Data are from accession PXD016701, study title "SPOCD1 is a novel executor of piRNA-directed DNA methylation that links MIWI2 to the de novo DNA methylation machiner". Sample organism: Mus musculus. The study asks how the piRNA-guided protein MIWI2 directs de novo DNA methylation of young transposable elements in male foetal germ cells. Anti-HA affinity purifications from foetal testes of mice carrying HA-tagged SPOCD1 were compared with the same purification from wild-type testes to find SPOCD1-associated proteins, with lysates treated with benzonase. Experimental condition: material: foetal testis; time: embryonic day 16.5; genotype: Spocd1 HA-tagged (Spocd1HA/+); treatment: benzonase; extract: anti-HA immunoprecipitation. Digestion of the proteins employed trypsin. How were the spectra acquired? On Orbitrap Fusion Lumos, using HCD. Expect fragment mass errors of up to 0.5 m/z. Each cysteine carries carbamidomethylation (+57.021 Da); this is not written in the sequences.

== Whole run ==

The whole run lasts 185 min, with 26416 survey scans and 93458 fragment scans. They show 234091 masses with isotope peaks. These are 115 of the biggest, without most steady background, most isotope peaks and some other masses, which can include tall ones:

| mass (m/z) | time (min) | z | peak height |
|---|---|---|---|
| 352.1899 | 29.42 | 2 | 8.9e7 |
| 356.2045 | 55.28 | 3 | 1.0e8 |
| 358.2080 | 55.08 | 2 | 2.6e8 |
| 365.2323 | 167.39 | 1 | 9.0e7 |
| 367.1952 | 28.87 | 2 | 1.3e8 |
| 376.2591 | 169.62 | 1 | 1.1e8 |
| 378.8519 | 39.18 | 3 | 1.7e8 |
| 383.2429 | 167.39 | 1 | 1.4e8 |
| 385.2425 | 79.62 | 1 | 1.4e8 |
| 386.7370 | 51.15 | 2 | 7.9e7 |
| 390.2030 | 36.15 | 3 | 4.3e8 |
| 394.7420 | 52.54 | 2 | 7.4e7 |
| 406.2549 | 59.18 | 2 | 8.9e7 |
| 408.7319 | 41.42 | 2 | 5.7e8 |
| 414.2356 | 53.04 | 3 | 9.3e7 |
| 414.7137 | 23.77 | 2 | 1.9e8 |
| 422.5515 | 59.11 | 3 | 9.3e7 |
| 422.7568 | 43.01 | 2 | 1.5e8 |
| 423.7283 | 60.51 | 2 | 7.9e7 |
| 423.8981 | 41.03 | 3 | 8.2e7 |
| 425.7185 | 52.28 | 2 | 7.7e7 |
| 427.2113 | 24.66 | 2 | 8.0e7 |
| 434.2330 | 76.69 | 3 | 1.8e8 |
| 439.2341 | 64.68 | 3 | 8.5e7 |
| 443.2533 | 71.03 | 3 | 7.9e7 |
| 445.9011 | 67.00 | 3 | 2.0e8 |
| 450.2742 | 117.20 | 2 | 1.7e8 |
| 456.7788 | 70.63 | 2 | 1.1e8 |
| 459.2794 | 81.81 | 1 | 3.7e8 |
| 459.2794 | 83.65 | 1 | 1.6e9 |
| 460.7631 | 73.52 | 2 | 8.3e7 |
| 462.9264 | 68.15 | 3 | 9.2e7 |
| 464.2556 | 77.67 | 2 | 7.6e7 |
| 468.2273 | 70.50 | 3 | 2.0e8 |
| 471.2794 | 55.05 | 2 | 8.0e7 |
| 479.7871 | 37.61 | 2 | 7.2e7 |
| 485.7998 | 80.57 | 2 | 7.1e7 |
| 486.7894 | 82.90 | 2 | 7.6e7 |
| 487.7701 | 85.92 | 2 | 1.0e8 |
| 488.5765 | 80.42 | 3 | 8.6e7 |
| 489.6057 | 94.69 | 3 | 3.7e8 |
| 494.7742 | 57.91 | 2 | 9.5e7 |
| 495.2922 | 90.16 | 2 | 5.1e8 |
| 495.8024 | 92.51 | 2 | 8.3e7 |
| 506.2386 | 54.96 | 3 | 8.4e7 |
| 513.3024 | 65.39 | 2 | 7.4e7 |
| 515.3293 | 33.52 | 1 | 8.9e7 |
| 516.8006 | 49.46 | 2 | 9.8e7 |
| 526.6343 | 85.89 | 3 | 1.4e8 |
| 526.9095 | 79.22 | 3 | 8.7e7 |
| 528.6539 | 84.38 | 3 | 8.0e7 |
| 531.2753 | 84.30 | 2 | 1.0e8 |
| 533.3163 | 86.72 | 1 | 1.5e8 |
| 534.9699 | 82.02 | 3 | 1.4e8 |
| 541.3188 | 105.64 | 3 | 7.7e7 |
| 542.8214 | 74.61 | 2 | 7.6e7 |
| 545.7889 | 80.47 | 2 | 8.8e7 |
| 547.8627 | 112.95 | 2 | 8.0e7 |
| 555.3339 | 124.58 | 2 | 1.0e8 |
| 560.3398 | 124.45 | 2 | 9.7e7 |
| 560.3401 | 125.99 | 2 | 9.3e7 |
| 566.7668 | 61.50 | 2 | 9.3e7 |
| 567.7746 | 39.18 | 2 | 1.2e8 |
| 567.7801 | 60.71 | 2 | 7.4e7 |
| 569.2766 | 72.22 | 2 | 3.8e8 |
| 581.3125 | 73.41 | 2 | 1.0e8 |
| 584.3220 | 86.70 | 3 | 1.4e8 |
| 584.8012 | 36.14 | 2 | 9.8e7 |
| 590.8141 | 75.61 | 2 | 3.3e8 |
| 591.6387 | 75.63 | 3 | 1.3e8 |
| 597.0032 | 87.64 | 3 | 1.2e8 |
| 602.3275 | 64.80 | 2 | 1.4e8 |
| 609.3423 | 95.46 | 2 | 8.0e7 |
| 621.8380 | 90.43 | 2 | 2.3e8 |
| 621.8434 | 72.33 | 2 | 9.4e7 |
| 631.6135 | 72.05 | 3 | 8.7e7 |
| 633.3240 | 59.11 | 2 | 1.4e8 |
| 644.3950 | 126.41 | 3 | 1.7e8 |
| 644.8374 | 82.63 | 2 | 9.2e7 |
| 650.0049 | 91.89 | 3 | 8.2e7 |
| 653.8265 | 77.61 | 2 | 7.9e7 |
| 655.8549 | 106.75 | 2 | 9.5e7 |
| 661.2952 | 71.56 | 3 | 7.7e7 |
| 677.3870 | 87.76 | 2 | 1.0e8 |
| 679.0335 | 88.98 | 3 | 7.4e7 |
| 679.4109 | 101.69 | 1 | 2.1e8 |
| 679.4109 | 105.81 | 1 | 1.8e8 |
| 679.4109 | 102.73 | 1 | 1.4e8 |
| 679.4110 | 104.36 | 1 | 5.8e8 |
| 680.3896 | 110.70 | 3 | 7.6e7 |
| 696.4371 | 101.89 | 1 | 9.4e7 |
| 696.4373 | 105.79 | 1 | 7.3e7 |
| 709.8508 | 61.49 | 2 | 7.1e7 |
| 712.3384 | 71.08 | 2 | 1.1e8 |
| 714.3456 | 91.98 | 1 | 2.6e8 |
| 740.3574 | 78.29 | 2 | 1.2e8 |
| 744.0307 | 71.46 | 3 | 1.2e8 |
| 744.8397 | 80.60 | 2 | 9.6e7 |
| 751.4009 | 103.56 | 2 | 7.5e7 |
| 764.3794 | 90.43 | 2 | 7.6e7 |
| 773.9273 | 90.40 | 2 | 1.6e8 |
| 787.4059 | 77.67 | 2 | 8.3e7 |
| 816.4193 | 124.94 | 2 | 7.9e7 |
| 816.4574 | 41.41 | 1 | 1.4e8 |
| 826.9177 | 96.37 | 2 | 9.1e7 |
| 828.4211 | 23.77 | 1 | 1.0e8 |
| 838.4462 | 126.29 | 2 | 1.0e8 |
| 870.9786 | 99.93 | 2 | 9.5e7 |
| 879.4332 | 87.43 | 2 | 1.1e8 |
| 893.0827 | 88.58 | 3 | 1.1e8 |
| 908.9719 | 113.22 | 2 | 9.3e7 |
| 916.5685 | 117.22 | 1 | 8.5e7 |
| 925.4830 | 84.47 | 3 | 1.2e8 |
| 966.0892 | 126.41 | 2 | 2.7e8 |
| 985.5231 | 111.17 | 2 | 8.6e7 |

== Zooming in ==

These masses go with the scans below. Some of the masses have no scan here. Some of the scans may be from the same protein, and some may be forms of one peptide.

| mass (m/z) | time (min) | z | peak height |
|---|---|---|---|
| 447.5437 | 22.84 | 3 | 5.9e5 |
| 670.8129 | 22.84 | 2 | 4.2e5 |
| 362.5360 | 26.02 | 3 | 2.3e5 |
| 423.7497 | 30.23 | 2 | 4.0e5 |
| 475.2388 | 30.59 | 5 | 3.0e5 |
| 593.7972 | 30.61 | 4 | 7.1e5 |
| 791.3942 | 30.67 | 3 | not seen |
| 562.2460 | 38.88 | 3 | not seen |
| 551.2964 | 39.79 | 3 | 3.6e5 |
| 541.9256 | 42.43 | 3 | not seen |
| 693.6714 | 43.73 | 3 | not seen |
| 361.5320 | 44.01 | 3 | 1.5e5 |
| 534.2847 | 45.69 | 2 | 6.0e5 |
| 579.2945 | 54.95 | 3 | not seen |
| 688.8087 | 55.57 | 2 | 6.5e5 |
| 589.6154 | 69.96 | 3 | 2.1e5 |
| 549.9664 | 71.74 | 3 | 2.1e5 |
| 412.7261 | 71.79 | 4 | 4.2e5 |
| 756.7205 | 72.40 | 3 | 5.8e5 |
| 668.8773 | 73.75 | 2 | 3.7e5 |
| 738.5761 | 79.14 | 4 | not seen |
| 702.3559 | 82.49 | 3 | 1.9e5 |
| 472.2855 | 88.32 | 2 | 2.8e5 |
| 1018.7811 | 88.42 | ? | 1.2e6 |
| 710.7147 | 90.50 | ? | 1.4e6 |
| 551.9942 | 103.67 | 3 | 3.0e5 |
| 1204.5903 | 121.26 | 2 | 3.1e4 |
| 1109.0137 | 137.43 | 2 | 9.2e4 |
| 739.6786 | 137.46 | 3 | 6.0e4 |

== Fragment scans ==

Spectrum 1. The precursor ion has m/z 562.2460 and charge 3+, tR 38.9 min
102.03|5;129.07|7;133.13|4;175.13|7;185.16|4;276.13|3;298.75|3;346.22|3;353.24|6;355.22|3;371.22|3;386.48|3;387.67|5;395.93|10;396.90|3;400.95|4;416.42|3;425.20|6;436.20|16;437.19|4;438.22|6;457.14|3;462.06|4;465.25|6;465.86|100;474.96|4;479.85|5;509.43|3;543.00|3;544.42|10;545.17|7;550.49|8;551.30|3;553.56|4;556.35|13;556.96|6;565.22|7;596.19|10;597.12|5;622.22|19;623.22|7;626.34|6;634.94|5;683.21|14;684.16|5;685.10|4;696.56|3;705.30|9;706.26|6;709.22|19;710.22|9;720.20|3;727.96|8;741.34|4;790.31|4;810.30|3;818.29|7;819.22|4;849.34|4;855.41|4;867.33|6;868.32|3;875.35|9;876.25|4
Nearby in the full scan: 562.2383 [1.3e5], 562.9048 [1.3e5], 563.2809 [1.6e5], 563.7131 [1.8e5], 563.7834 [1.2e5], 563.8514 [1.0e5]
Fragment annotation:
y1+ +R: 175.13
y2+ +T: 276.13
y3+ +C: 436.20
y4+ +C: 596.19
y5+ +S: 683.21
y12++: 727.96
b12++: 705.30
b7-H2O+: 741.34
b8-H2O+: 855.41
a1+: 102.03
prec-H2O+++: 556.35
y4+ isotope: 597.12
y5+ isotope: 684.16
Candidate peptides:
1. ETSVKVDNESCCTR [99%]

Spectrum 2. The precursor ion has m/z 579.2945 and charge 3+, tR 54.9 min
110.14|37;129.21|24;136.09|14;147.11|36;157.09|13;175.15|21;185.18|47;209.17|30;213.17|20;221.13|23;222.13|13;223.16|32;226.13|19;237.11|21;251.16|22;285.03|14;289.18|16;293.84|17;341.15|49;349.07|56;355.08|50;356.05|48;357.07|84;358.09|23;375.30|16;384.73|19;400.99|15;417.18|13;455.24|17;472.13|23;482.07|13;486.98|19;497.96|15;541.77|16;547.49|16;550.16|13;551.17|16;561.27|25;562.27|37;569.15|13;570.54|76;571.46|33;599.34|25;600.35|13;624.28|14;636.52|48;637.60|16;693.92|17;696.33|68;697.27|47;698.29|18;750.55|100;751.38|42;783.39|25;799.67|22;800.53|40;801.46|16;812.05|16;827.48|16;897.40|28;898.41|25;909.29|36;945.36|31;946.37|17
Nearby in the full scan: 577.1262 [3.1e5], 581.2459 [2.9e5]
Fragment annotation:
y1+ +K: 147.11
y6+: 599.34
y7+ +P: 696.33
y8+ +S: 783.39
y9+ +N: 897.40
b4+: 472.13
b5-H2O+: 551.17
b5+ or b11++: 569.15
y6+ isotope: 600.35
Candidate peptides:
1. QQNTPQAANSPPNIGAK [98%]

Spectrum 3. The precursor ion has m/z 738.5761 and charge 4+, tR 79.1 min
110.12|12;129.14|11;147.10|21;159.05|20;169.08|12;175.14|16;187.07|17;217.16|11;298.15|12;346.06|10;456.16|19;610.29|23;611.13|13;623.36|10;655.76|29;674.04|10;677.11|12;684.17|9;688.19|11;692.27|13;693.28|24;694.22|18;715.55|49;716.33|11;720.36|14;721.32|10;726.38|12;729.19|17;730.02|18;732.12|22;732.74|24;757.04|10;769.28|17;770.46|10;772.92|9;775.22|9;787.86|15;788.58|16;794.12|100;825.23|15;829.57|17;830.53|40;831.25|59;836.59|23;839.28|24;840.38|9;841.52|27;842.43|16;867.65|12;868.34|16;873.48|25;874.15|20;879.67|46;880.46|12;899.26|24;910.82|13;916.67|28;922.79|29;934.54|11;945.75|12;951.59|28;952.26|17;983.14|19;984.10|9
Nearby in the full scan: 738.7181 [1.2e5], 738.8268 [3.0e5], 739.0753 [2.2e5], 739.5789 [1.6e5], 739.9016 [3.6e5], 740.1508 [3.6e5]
Fragment annotation:
y1+ +R: 175.14
y6+: 839.28
y11++: 715.55
y12++ +D: 772.92
y13++ +H: 841.52
y14++ +D: 899.26
y15++ +A: 934.54
y16++ +P: 983.14
y20+++: 794.12
y22+++ +EQ: 879.67
b2+ +VS: 187.07
b8+: 873.48
y21-H2O+++: 830.53
b2-H2O+: 169.08
b3-H2O+: 298.15
imm. H: 110.12
imm. W: 159.05
y6+ isotope: 840.38
Candidate peptides:
1. VSEEQGQDNPADHDPIHDQSWYLDR [99%]

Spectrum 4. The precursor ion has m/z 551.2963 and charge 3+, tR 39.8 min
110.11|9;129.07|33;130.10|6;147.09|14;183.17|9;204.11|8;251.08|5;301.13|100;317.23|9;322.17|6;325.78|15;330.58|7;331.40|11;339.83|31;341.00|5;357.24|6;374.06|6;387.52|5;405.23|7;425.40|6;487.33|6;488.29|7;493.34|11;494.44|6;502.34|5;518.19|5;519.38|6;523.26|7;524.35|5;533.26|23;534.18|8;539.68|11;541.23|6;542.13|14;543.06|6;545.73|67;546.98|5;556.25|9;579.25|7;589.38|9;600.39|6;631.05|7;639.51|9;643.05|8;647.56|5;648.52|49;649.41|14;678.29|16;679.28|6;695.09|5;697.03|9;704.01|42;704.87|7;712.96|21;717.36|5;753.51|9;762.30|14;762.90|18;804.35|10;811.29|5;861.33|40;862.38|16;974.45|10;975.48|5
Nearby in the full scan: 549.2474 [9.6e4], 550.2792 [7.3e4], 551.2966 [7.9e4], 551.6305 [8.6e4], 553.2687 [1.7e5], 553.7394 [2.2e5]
Fragment annotation:
y1+ +K: 147.09
y3+ +NL: 374.06
y4+ +Q: 502.34
y5+ +S: 589.38
y6+ +Q: 717.36
y7+ +S: 804.35
y8+ +G: 861.33
y9+ +L: 974.45
y10++ +H: 556.25
y12++ +PS: 648.52
y13++ +E: 712.96
y14++ +V: 762.30
b5+: 541.23
b6+ +H: 678.29
b6++: 339.83
b13++: 697.03
y1-H2O+: 129.07
y13-H2O++: 704.01
y12-H2O++ or b12++: 639.51
b14++ or y14-H2O++: 753.51
imm. H: 110.11
b6+ isotope: 679.28
y8+ isotope: 862.38
y9+ isotope: 975.48
Candidate peptides:
1. KVEPSHLGSQSQNLK [99%]

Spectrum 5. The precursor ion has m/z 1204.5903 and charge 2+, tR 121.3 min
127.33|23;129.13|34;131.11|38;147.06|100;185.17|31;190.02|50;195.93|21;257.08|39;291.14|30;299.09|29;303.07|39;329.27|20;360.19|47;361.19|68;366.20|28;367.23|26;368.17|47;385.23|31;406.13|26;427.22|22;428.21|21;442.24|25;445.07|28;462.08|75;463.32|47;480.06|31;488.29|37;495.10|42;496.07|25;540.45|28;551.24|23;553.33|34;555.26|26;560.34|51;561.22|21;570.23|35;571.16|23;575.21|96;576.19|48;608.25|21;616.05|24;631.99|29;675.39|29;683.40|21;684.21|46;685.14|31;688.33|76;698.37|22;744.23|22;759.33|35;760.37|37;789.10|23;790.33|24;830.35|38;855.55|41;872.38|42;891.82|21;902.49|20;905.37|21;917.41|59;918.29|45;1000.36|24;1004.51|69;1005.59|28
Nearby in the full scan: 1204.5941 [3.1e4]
Fragment annotation:
y3+ +GER: 361.19
y4+ +T: 462.08
y5+ +L: 575.21
y6+ +L: 688.33
y7+ +A: 759.33
y8+ +A: 830.35
y9+ +S: 917.41
y10+ +S: 1004.51
b1+ +[+42.0106]-M[+15.9949]: 190.02
b2+ +L: 303.07
b3+ +G: 360.19
b4+ +Q: 488.29
b6+ +QQ: 744.23
b7+ +Q: 872.38
b8+ +Q: 1000.36
y4-NH3+: 445.07
y5+ isotope: 576.19
y9+ isotope: 918.29
y10+ isotope: 1005.59
Candidate peptides:
1. [+42.0106]-M[+15.9949]LGQQQQQQLYSSAALLTGER [90%]

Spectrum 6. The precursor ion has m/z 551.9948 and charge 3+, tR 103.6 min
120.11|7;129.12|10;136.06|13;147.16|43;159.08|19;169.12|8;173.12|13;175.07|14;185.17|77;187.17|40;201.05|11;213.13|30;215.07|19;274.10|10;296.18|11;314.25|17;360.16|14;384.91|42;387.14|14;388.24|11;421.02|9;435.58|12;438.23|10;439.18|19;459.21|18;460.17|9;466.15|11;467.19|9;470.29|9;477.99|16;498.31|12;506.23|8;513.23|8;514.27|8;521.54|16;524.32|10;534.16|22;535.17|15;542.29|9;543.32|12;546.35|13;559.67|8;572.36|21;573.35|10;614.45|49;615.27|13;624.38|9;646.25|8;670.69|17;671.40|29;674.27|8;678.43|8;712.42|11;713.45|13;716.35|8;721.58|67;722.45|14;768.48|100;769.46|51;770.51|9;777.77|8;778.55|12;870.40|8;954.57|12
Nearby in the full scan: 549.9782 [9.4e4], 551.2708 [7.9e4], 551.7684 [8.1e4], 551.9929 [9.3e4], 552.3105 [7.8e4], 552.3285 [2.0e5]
Fragment annotation:
y1+ +R: 175.07
y3+ +GK: 360.16
y4+ +V: 459.21
y5+ +L: 572.36
y6+ +V: 671.40
y7+ +P: 768.48
y7++: 384.91
y8+ +W: 954.57
y8++: 477.99
y9++ +S: 521.54
y11++ +GE: 614.45
y13++ +TL: 721.58
b2+ +VL: 213.13
b3+ +T: 314.25
b10++: 542.29
b3-H2O+: 296.18
a2+: 185.17
imm. W: 159.08
y5+ isotope: 573.35
y7+ isotope: 769.46
Candidate peptides:
1. VLTLGESWPVLVGKR [99%]

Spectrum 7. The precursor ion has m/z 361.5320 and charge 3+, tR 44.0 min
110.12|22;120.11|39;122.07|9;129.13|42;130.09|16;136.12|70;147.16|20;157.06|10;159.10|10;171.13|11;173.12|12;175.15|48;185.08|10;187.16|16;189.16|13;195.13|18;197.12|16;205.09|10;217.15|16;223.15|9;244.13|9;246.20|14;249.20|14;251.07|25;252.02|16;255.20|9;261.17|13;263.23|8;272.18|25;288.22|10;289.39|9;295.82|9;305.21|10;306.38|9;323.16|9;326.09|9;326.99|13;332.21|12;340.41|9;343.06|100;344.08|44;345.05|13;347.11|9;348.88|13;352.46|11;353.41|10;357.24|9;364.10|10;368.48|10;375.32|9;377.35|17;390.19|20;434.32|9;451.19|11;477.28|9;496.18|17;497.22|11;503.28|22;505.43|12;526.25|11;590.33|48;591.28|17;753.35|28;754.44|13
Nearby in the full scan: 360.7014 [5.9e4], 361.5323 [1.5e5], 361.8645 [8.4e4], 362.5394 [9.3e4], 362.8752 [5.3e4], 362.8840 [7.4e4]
Fragment annotation:
y1+ +R: 175.15
y3+ +SK: 390.19
y4+ +I: 503.28
y5+ +S: 590.33
y5++: 295.82
y6+ +Y: 753.35
y6++: 377.35
b6++: 347.11
y1-H2O+: 157.06
b2-H2O+: 197.12
imm. Y: 136.12
y5+ isotope: 591.28
y6+ isotope: 754.44
Candidate peptides:
1. ITDYSISKR [99%]

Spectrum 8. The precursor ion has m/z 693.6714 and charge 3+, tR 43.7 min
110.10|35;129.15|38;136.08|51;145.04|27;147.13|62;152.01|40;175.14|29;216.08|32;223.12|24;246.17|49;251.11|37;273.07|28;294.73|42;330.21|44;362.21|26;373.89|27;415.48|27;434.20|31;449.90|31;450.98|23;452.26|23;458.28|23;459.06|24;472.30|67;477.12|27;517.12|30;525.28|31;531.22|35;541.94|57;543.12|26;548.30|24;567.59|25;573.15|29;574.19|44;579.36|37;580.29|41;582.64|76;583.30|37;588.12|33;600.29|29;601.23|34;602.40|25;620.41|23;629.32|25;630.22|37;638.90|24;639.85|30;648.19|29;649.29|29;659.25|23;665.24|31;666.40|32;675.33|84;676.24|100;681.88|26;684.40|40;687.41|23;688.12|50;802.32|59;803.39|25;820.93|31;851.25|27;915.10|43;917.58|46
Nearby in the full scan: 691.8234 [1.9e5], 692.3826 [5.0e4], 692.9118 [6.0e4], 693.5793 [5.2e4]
Fragment annotation:
y1+ +K: 147.13
y2+ +V: 246.17
y4+ +PE: 472.30
y5+ +K: 600.29
y7+ +SD: 802.32
y8++ +L: 458.28
y10++ +DD: 573.15
y16+++: 567.59
y17++ +E: 915.10
y18+++ +L: 648.19
b2+ +HL: 251.11
b5++ +EHA: 294.73
b6+ +A: 659.25
b6++: 330.21
b7++ +S: 373.89
b10++ +TSD: 525.28
b11++ +D: 582.64
b17++: 917.58
b3-H2O+: 362.21
a2+: 223.12
imm. H: 110.10
y7+ isotope: 803.39
Candidate peptides:
1. HLEHAASTSDDLSDKPEVK [99%]

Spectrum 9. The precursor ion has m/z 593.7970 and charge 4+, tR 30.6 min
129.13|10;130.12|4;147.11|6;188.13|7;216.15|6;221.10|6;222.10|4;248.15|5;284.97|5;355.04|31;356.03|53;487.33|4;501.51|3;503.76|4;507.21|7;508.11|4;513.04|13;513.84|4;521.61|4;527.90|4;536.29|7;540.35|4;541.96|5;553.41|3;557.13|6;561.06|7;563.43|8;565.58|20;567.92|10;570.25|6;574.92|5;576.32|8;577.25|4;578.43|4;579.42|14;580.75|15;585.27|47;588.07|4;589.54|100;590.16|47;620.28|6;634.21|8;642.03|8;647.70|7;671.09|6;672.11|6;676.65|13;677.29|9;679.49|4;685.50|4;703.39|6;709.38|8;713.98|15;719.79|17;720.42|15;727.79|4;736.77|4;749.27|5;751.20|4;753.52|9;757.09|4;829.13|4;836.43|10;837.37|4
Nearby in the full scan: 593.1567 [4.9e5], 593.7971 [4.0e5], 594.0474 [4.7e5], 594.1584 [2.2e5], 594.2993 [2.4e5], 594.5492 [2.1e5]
Fragment annotation:
y1+ +K: 147.11
y2+ +T: 248.15
y6+: 620.28
y7+ +E: 749.27
y8+ +S: 836.43
y11++ +PSH: 579.42
y16++: 829.13
y19+++ +KDK: 676.65
y20+++ +E: 719.79
y21+++ +T: 753.52
b2+ +NT: 216.15
b14+++: 513.04
b16+++ +SE: 585.27
y1-H2O+: 129.13
a2+: 188.13
prec-H2O++++: 589.54
y8+ isotope: 837.37
Candidate peptides:
1. NTEKDKGEQGKPSHSETSLATK [99%]

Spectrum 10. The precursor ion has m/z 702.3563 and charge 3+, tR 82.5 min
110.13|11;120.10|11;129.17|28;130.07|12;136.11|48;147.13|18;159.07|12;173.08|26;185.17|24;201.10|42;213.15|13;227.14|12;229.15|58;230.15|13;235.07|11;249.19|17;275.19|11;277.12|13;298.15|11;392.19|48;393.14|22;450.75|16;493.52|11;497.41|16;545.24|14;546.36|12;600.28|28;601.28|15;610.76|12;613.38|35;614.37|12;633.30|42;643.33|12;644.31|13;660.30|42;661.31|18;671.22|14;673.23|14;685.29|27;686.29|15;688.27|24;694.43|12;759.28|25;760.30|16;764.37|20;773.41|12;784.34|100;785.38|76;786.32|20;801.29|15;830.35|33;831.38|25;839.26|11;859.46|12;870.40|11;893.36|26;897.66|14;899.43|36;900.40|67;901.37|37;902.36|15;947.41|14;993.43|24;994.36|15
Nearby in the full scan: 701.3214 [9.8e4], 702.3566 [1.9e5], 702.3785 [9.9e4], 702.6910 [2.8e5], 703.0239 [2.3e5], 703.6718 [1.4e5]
Fragment annotation:
y1+ +K: 147.13
y4+ +FNH: 545.24
y5+ +D: 660.30
y6+ +V: 759.28
y7+ +A: 830.35
y8+ +Y: 993.43
y8++: 497.41
y16++: 947.41
b2+ +IV: 213.15
b8+: 900.40
b8++: 450.75
a2+: 185.17
imm. H: 110.13
imm. F: 120.10
imm. Y: 136.11
y5+ isotope: 661.31
y6+ isotope: 760.30
b8+ isotope: 901.37
y8+ isotope: 994.36
Candidate peptides:
1. IVKDGEEEIVYAVDFNHK [90%]

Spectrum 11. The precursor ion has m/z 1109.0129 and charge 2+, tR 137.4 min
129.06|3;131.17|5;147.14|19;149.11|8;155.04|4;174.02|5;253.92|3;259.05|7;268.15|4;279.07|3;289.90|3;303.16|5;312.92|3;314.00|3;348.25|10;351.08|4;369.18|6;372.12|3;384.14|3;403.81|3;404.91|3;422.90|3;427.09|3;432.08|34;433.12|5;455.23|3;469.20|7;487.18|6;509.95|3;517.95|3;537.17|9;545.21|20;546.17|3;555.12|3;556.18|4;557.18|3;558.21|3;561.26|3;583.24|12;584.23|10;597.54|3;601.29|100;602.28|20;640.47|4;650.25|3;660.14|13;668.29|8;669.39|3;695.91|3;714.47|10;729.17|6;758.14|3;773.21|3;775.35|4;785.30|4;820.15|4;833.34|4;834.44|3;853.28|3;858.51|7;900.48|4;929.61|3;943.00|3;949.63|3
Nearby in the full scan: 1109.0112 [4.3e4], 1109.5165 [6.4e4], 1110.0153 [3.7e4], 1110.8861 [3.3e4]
Fragment annotation:
y1+ +K: 147.14
y3+ +NS: 348.25
y6+ +PGV: 601.29
y7+ +I: 714.47
y8+ +W: 900.48
b1+ +[+42.0106]-M: 174.02
b2+ +E: 303.16
b3+ +E: 432.08
b4+ +L: 545.21
b5+ +D: 660.14
y1-H2O+: 129.06
y6-H2O+: 583.24
b3+ isotope: 433.12
b4+ isotope: 546.17
y6+ isotope: 602.28
Candidate peptides:
1. [+42.0106]-MEELDCEPAVTWIPGVNSK [99%]

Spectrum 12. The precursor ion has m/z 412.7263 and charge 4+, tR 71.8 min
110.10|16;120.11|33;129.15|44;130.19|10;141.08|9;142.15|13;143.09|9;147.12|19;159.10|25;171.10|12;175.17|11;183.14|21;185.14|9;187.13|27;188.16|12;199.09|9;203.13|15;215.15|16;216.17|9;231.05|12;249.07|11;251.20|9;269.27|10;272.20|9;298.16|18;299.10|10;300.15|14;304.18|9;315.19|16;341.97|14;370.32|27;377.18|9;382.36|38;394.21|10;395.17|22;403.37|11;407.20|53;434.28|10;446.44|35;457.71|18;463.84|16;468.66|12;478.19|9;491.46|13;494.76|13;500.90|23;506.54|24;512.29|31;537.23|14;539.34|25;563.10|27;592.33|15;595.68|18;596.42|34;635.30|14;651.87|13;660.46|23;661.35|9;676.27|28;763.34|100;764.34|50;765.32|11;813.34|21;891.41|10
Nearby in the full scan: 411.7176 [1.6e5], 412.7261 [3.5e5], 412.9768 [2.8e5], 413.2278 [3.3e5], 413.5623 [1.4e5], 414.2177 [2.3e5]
Fragment annotation:
y1+ +K: 147.12
y4+ +SFR: 537.23
y6+ +PE: 763.34
y6++: 382.36
y7+ +K: 891.41
y7++: 446.44
y8++ +W: 539.34
y10++ +EL: 660.46
y12+++ +NT: 512.29
y1-H2O+: 129.15
imm. F: 120.11
imm. W: 159.10
y6+ isotope: 764.34
Candidate peptides:
1. LNTELWKPESFRK [98%]

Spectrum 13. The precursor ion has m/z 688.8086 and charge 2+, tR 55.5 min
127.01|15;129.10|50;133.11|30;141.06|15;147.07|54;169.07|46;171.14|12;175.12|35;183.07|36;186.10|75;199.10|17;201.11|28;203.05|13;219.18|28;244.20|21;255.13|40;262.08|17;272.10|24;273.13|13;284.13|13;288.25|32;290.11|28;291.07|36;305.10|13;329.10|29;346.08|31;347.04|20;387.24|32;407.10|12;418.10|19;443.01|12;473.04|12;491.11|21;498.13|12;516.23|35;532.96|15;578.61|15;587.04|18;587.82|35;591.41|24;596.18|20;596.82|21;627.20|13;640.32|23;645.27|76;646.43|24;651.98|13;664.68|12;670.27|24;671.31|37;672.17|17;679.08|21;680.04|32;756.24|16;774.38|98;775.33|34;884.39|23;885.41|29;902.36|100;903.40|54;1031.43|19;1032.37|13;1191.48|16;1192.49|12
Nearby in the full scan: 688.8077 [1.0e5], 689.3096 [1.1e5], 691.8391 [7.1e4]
Fragment annotation:
y1+ +R: 175.12
y2+ +L: 288.25
y3+ +V: 387.24
y5+ +EE: 645.27
y6+ +E: 774.38
y7+ +Q: 902.36
y8+ +E: 1031.43
y9+ +C: 1191.48
y9++: 596.18
b2+ +GQ: 186.10
b3+ +C: 346.08
y7-H2O+: 884.39
y7-NH3+: 885.41
b2-NH3+: 169.07
b3-NH3+: 329.10
y4+ or y8++: 516.23
prec-H2O++: 680.04
y5+ isotope: 646.43
y6+ isotope: 775.33
y7+ isotope: 903.40
y8+ isotope: 1032.37
y9+ isotope: 1192.49
Candidate peptides:
1. GQCEQEEEVLR [99%]

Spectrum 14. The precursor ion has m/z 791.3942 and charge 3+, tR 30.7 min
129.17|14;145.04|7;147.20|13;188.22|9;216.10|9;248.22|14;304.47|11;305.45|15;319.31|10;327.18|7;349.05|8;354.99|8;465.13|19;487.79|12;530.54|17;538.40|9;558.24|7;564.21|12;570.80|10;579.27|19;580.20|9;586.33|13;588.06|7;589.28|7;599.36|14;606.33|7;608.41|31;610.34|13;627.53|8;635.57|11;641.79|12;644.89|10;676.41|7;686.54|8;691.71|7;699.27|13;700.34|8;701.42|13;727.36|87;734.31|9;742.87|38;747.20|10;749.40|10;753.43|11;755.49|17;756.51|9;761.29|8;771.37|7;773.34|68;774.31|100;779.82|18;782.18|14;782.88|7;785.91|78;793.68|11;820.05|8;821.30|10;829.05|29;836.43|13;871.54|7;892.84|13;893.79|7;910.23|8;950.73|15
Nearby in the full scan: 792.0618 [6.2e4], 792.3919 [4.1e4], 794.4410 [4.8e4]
The same neutral mass as scan 9, in a different charge state and at about the same time. Recurring here: that scan's b2+, y1+, y2+, y7+, y8+, y11++ and y16++.
Fragment annotation:
y1+ +K: 147.20
y2+ +T: 248.22
y3+ +A: 319.31
y7+: 749.40
y8+ +S: 836.43
y11++ +PSH: 579.27
y16++: 829.05
y17++ +K: 892.84
y18++ +D: 950.73
b2+ +NT: 216.10
b7+: 773.34
b11++: 608.41
b21+++: 742.87
y1-H2O+: 129.17
y16-H2O++: 820.05
b3-H2O+: 327.18
b6-NH3+: 699.27
b11-H2O++: 599.36
a2+: 188.22
Candidate peptides:
1. NTEKDKGEQGKPSHSETSLATK [99%]

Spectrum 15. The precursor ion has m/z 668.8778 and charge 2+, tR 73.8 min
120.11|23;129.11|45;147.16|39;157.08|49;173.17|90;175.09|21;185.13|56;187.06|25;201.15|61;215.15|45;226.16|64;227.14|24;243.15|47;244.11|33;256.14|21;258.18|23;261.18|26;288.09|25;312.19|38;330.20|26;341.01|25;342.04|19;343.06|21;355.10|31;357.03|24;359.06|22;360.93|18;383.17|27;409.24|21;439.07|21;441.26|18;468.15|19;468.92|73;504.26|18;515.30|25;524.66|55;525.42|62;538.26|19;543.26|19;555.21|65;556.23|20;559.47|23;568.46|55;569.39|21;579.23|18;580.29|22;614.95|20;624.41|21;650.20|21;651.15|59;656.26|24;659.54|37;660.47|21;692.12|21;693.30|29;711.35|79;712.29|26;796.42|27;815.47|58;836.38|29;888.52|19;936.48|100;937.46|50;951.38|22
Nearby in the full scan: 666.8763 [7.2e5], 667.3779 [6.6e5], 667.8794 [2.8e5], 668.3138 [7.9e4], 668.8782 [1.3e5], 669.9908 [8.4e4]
Fragment annotation:
y1+ +K: 147.16
y5+: 515.30
y7+ +PV: 711.35
y9+ +PQ: 936.48
y9++: 468.92
y10++ +A: 504.26
b2+ +LE: 243.15
b3+ +S: 330.20
y1-H2O+: 129.11
y2-H2O+: 226.16
b3-H2O+: 312.19
b4-H2O+: 383.17
a2+: 215.15
prec-H2O++: 659.54
y7+ isotope: 712.29
y9+ isotope: 937.46
Candidate peptides:
1. LESAPQPVTGLPK [99%]

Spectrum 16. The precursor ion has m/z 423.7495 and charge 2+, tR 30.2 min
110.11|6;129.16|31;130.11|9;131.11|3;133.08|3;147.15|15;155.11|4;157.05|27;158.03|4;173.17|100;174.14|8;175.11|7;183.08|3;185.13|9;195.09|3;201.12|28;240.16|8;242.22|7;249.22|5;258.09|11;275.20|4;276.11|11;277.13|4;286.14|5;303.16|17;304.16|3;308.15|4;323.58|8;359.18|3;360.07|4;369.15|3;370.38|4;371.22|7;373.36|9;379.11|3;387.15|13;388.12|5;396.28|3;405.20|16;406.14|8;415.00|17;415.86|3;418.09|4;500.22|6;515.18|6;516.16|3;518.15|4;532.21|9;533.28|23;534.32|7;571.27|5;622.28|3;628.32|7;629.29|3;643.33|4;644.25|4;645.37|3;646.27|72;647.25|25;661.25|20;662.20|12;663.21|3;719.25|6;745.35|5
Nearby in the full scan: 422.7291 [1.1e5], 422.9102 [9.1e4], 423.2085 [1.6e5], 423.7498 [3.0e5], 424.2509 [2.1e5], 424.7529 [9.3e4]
Fragment annotation:
y1+ +K: 147.15
y2+ +E: 276.11
y3+ +E: 405.20
y4+ +K: 533.28
y5+ +I: 646.27
y6+ +V: 745.35
y6++: 373.36
b2+ +TV: 201.12
b5+ +IKE: 571.27
y1-H2O+: 129.16
y3-H2O+: 387.15
y4-H2O+: 515.18
y5-H2O+: 628.32
b2-H2O+: 183.08
a2+: 173.17
y2-H2O+ or y4-H2O++: 258.09
prec-H2O++: 415.00
y4+ isotope: 534.32
y5+ isotope: 647.25
Candidate peptides:
1. TVIKEEK [99%]

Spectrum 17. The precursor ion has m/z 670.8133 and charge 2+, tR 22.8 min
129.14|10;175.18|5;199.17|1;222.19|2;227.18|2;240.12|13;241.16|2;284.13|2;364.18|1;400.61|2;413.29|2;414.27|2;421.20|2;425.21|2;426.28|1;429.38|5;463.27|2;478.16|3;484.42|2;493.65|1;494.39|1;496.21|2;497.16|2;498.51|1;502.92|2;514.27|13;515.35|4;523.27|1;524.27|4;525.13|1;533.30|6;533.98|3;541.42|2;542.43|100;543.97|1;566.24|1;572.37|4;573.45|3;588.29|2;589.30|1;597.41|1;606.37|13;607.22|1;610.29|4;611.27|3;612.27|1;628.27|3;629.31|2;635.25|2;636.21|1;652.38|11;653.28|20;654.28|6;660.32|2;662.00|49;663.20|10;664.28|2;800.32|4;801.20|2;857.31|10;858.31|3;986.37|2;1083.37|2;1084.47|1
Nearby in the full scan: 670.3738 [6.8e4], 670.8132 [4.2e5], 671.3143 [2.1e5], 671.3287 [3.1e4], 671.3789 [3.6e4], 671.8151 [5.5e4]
Fragment annotation:
y1+ +R: 175.18
y4+ +SSE: 478.16
y7+ +HGQ: 800.32
y8+ +G: 857.31
y8++: 429.38
y10+ +PE: 1083.37
y10++: 542.43
y10-H2O++: 533.30
b2-H2O+: 240.12
b5-NH3+: 524.27
y5+ or y11++: 606.37
prec-H2O++: 662.00
b5-NH3+ isotope: 525.13
y7+ isotope: 801.20
y8+ isotope: 858.31
y10+ isotope: 1084.47
Candidate peptides:
1. EKPEGHGQSSER [99%]

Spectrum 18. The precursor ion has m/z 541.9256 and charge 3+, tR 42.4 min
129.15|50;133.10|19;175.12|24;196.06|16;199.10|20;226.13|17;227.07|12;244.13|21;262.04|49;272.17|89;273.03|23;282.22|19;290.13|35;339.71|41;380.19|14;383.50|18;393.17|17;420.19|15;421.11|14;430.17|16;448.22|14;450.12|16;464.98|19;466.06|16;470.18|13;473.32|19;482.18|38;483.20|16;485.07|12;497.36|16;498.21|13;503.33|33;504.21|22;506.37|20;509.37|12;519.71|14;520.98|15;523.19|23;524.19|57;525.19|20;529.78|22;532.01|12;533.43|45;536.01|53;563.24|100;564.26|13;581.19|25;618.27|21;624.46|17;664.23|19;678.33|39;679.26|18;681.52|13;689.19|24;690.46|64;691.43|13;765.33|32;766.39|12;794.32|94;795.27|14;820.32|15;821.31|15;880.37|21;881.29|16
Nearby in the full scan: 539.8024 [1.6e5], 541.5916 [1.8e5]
Fragment annotation:
y1+ +R: 175.12
y3+ +FC: 482.18
y4+ +V: 581.19
y5+ +P: 678.33
y5++: 339.71
y6+ +S: 765.33
y6++: 383.50
y7+ +D: 880.37
y11++: 690.46
y12+++ +K: 503.33
b2+ +DK: 244.13
b8++: 473.32
y4-H2O+: 563.24
b2-H2O+: 226.13
b4-NH3+: 470.18
b7++ or b11+++: 430.17
y3+ isotope: 483.20
y5+ isotope: 679.26
y6+ isotope: 766.39
y7+ isotope: 881.29
Candidate peptides:
1. DKDQQKDSPVFCR via the M+1 peak [99%]

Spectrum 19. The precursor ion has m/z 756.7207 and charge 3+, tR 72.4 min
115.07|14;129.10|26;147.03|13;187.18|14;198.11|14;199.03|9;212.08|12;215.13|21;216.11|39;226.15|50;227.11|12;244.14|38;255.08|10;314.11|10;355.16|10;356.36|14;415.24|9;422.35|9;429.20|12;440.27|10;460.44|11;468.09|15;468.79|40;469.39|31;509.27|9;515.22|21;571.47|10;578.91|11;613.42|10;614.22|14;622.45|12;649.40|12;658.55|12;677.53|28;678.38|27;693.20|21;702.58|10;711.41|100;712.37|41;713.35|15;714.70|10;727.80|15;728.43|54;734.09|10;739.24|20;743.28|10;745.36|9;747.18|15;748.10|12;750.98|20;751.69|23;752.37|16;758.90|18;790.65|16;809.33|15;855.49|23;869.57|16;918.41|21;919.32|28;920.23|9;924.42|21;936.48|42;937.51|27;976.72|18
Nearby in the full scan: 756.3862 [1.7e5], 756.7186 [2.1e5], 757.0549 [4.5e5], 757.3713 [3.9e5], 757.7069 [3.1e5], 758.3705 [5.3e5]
Against scan 15, the neutral mass is about 931.40 Da heavier. Shared peaks include that scan's y1+, y5+, y7+, y9+ and y9++.
Fragment annotation:
y1+ +K: 147.03
y2+ +P: 244.14
y5+ +TGL: 515.22
y6+ +V: 614.22
y7+ +P: 711.41
y7++: 356.36
y9+ +PQ: 936.48
y9++: 468.79
y14++: 747.18
y15++ +S: 790.65
y18++ +DQE: 976.72
b2+ +TN: 216.11
y1-H2O+: 129.10
y2-H2O+: 226.15
b2-H2O+: 198.11
b10-H2O++: 578.91
b11-H2O++: 622.45
prec-H2O+++: 750.98
y7+ isotope: 712.37
y9+ isotope: 937.51
Candidate peptides:
1. TNTDQESRLESAPQPVTGLPK [99%]

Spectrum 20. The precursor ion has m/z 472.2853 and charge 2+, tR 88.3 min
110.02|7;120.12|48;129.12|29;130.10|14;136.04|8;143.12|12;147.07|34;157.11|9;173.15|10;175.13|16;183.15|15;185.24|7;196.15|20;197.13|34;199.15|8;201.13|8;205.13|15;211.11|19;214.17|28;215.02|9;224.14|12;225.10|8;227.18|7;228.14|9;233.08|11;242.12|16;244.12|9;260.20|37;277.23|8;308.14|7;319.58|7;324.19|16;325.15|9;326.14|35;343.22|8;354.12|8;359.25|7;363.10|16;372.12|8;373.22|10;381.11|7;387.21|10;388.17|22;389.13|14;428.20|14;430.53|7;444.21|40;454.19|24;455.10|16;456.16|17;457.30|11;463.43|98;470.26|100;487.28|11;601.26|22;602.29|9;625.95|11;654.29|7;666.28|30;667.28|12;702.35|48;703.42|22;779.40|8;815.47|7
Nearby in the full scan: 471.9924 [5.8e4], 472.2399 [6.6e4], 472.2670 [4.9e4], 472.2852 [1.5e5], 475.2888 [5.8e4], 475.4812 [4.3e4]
Fragment annotation:
y1+ +K: 147.07
y2+ +L: 260.20
y3+ +I: 373.22
y4+ +P: 470.26
y5+ +M: 601.26
y6+ +T: 702.35
y7+ +L: 815.47
b2+ +QL: 242.12
b3+ +T: 343.22
y1-H2O+: 129.12
b2-H2O+: 224.14
b3-NH3+: 326.14
b4-H2O+: 456.16
b6-H2O+: 666.28
b7-H2O+: 779.40
a2+: 214.17
prec-H2O++: 463.43
y5+ isotope: 602.29
y6+ isotope: 703.42
Candidate peptides:
1. QLTMPILK [99%]

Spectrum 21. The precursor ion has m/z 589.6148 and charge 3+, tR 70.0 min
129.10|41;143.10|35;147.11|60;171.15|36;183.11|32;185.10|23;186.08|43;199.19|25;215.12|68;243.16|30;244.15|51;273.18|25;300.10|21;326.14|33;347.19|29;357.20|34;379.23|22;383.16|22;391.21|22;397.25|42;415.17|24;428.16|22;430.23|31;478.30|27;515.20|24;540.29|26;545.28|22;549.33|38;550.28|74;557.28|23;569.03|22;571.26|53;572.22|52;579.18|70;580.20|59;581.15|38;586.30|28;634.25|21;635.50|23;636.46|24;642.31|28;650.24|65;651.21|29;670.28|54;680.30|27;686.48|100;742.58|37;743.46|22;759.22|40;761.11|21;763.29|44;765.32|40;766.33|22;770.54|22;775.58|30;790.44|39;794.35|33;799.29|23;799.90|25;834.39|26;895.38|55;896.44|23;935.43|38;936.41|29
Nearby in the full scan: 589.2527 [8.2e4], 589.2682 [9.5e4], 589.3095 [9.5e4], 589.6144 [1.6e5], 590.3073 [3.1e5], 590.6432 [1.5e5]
Fragment annotation:
y1+ +K: 147.11
y2+ +P: 244.15
y3+ +F: 391.21
y4+ +S: 478.30
y5+ +A: 549.33
y6+ +M: 680.30
y7+ +N: 794.35
y8+ +T: 895.38
y14++: 763.29
b2+ +NK: 243.16
b3+ +N: 357.20
b7+: 759.22
y1-H2O+: 129.10
b12-H2O++: 636.46
a2+: 215.12
b8-NH3++ or b8-H2O++: 428.16
y8+ isotope: 896.44
Candidate peptides:
1. NKNNACGITNMASFPK [99%]

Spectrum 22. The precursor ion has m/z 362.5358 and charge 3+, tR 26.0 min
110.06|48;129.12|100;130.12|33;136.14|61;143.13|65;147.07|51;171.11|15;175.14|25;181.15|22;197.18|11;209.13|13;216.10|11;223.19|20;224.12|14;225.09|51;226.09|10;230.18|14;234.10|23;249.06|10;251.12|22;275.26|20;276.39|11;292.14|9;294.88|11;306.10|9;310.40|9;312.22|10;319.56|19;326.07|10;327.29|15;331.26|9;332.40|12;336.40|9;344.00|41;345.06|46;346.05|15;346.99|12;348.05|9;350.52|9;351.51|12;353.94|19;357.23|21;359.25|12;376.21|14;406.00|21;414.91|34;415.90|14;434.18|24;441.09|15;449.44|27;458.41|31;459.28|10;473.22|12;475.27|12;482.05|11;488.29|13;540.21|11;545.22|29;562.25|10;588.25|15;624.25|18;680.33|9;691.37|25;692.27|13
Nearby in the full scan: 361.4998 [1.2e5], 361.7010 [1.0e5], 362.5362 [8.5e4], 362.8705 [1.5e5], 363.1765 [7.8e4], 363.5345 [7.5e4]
Fragment annotation:
y1+ +K: 147.07
y2+ +K: 275.26
y3+ +T: 376.21
y4+ +V: 475.27
y6+ +TD: 691.37
y7++ +H: 414.91
y8++ +S: 458.41
b2+ +AV: 171.11
y1-H2O+: 129.12
a2+: 143.13
a3+: 230.18
b6++ or y8+++: 306.10
imm. H: 110.06
y6+ isotope: 692.27
Candidate peptides:
1. AVSHTDVTKK [99%]

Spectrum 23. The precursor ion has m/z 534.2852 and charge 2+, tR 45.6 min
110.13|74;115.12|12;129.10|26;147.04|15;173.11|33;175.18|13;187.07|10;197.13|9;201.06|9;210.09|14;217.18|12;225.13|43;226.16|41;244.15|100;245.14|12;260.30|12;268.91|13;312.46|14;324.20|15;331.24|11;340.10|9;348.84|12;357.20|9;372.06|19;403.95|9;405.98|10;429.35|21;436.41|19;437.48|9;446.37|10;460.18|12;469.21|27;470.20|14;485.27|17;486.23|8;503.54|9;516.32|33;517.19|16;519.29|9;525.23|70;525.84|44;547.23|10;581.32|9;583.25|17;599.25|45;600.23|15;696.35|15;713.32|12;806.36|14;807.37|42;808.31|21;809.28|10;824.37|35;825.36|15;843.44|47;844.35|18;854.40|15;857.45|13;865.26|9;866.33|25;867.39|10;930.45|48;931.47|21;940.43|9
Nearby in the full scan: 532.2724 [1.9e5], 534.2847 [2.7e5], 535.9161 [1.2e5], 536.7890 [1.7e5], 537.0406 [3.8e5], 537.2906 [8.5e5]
Fragment annotation:
y1+ +K: 147.04
y2+ +P: 244.15
y4+ +PQ: 469.21
y5+ +N: 583.25
y7+ +FI: 843.44
y8+ +S: 930.45
b2+ +HS: 225.13
b4+ +FI: 485.27
b5+ +N: 599.25
b7+ +PQ: 824.37
y1-H2O+: 129.10
b5-H2O+: 581.32
b7-H2O+: 806.36
b7-NH3+: 807.37
a2+: 197.13
y6++ or b6++: 348.84
b3+ or y3+: 372.06
y6+ or b6+: 696.35
prec-H2O++: 525.23
b5+ isotope: 600.23
b7-NH3+ isotope: 808.31
b7+ isotope: 825.36
y7+ isotope: 844.35
y8+ isotope: 931.47
Candidate peptides:
1. HSFINPQPK [99%]

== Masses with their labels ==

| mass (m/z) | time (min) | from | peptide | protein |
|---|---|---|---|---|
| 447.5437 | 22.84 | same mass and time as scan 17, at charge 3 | EKPEGHGQSSER | Nsrp1 |
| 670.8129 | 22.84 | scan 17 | EKPEGHGQSSER | Nsrp1 |
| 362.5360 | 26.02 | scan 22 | AVSHTDVTKK | Kdm3a |
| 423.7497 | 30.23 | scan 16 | TVIKEEK | Nsrp1 |
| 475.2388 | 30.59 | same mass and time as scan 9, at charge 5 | NTEKDKGEQGKPSHSETSLATK | Nsrp1 |
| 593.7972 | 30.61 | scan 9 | NTEKDKGEQGKPSHSETSLATK | Nsrp1 |
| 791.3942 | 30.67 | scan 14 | NTEKDKGEQGKPSHSETSLATK | Nsrp1 |
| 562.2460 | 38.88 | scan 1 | ETSVKVDNESCCTR | Kdm3a |
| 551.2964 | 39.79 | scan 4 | KVEPSHLGSQSQNLK | Kdm3a |
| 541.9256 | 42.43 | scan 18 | DKDQQKDSPVFCR via the M+1 peak | Kdm3a |
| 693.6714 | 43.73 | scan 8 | HLEHAASTSDDLSDKPEVK | Kdm3a |
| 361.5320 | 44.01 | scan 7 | ITDYSISKR | Eif2ak4 |
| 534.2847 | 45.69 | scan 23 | HSFINPQPK | Eif2ak4 |
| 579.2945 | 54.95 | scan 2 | QQNTPQAANSPPNIGAK | Kdm3a |
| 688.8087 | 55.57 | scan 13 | GQCEQEEEVLR | Kdm3a |
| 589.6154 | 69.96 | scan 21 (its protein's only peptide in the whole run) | NKNNACGITNMASFPK | Ctsk (rests on one peptide) |
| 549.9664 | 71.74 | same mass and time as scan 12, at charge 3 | LNTELWKPESFRK | Kdm3a |
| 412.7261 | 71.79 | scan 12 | LNTELWKPESFRK | Kdm3a |
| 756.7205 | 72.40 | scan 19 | TNTDQESRLESAPQPVTGLPK | Kdm3a |
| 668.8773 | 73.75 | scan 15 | LESAPQPVTGLPK | Kdm3a |
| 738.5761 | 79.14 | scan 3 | VSEEQGQDNPADHDPIHDQSWYLDR | Kdm3a |
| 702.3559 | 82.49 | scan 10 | IVKDGEEEIVYAVDFNHK | - |
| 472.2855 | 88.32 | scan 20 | QLTMPILK | Kdm3a |
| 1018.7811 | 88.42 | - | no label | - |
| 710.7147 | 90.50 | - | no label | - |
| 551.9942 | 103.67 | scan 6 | VLTLGESWPVLVGKR | Kdm3a |
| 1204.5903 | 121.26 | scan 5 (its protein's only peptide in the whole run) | [+42.0106]-M[+15.9949]LGQQQQQQLYSSAALLTGER | Ing2 (rests on one peptide) |
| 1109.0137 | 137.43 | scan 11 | [+42.0106]-MEELDCEPAVTWIPGVNSK | Nup85 |
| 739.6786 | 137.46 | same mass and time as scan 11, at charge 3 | [+42.0106]-MEELDCEPAVTWIPGVNSK | Nup85 |

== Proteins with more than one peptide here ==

- Scans 1, 2, 3, 4, 6, 8, 12, 13, 15, 18, 19, 20 and 22: 13 peptides of Lysine-specific demethylase 3A (Kdm3a, Q6PCM1). These scans cover residues 2-16, 50-59, 316-332, 396-416, 440-458, 471-499, 557-569, 840-847, 985-997, 1140-1150 and 1194-1218 of its 1323 residues.
- Scans 7 and 23: 2 peptides of eIF-2-alpha kinase GCN2 (Eif2ak4, Q9QZ05). These scans cover residues 440-448 and 535-543 of its 1648 residues.
- Scans 9, 14, 16 and 17: 3 peptides of Nuclear speckle splicing regulatory protein 1 (Nsrp1, Q5NCR9). These scans cover residues 206-212, 424-435 and 462-483 of its 542 residues.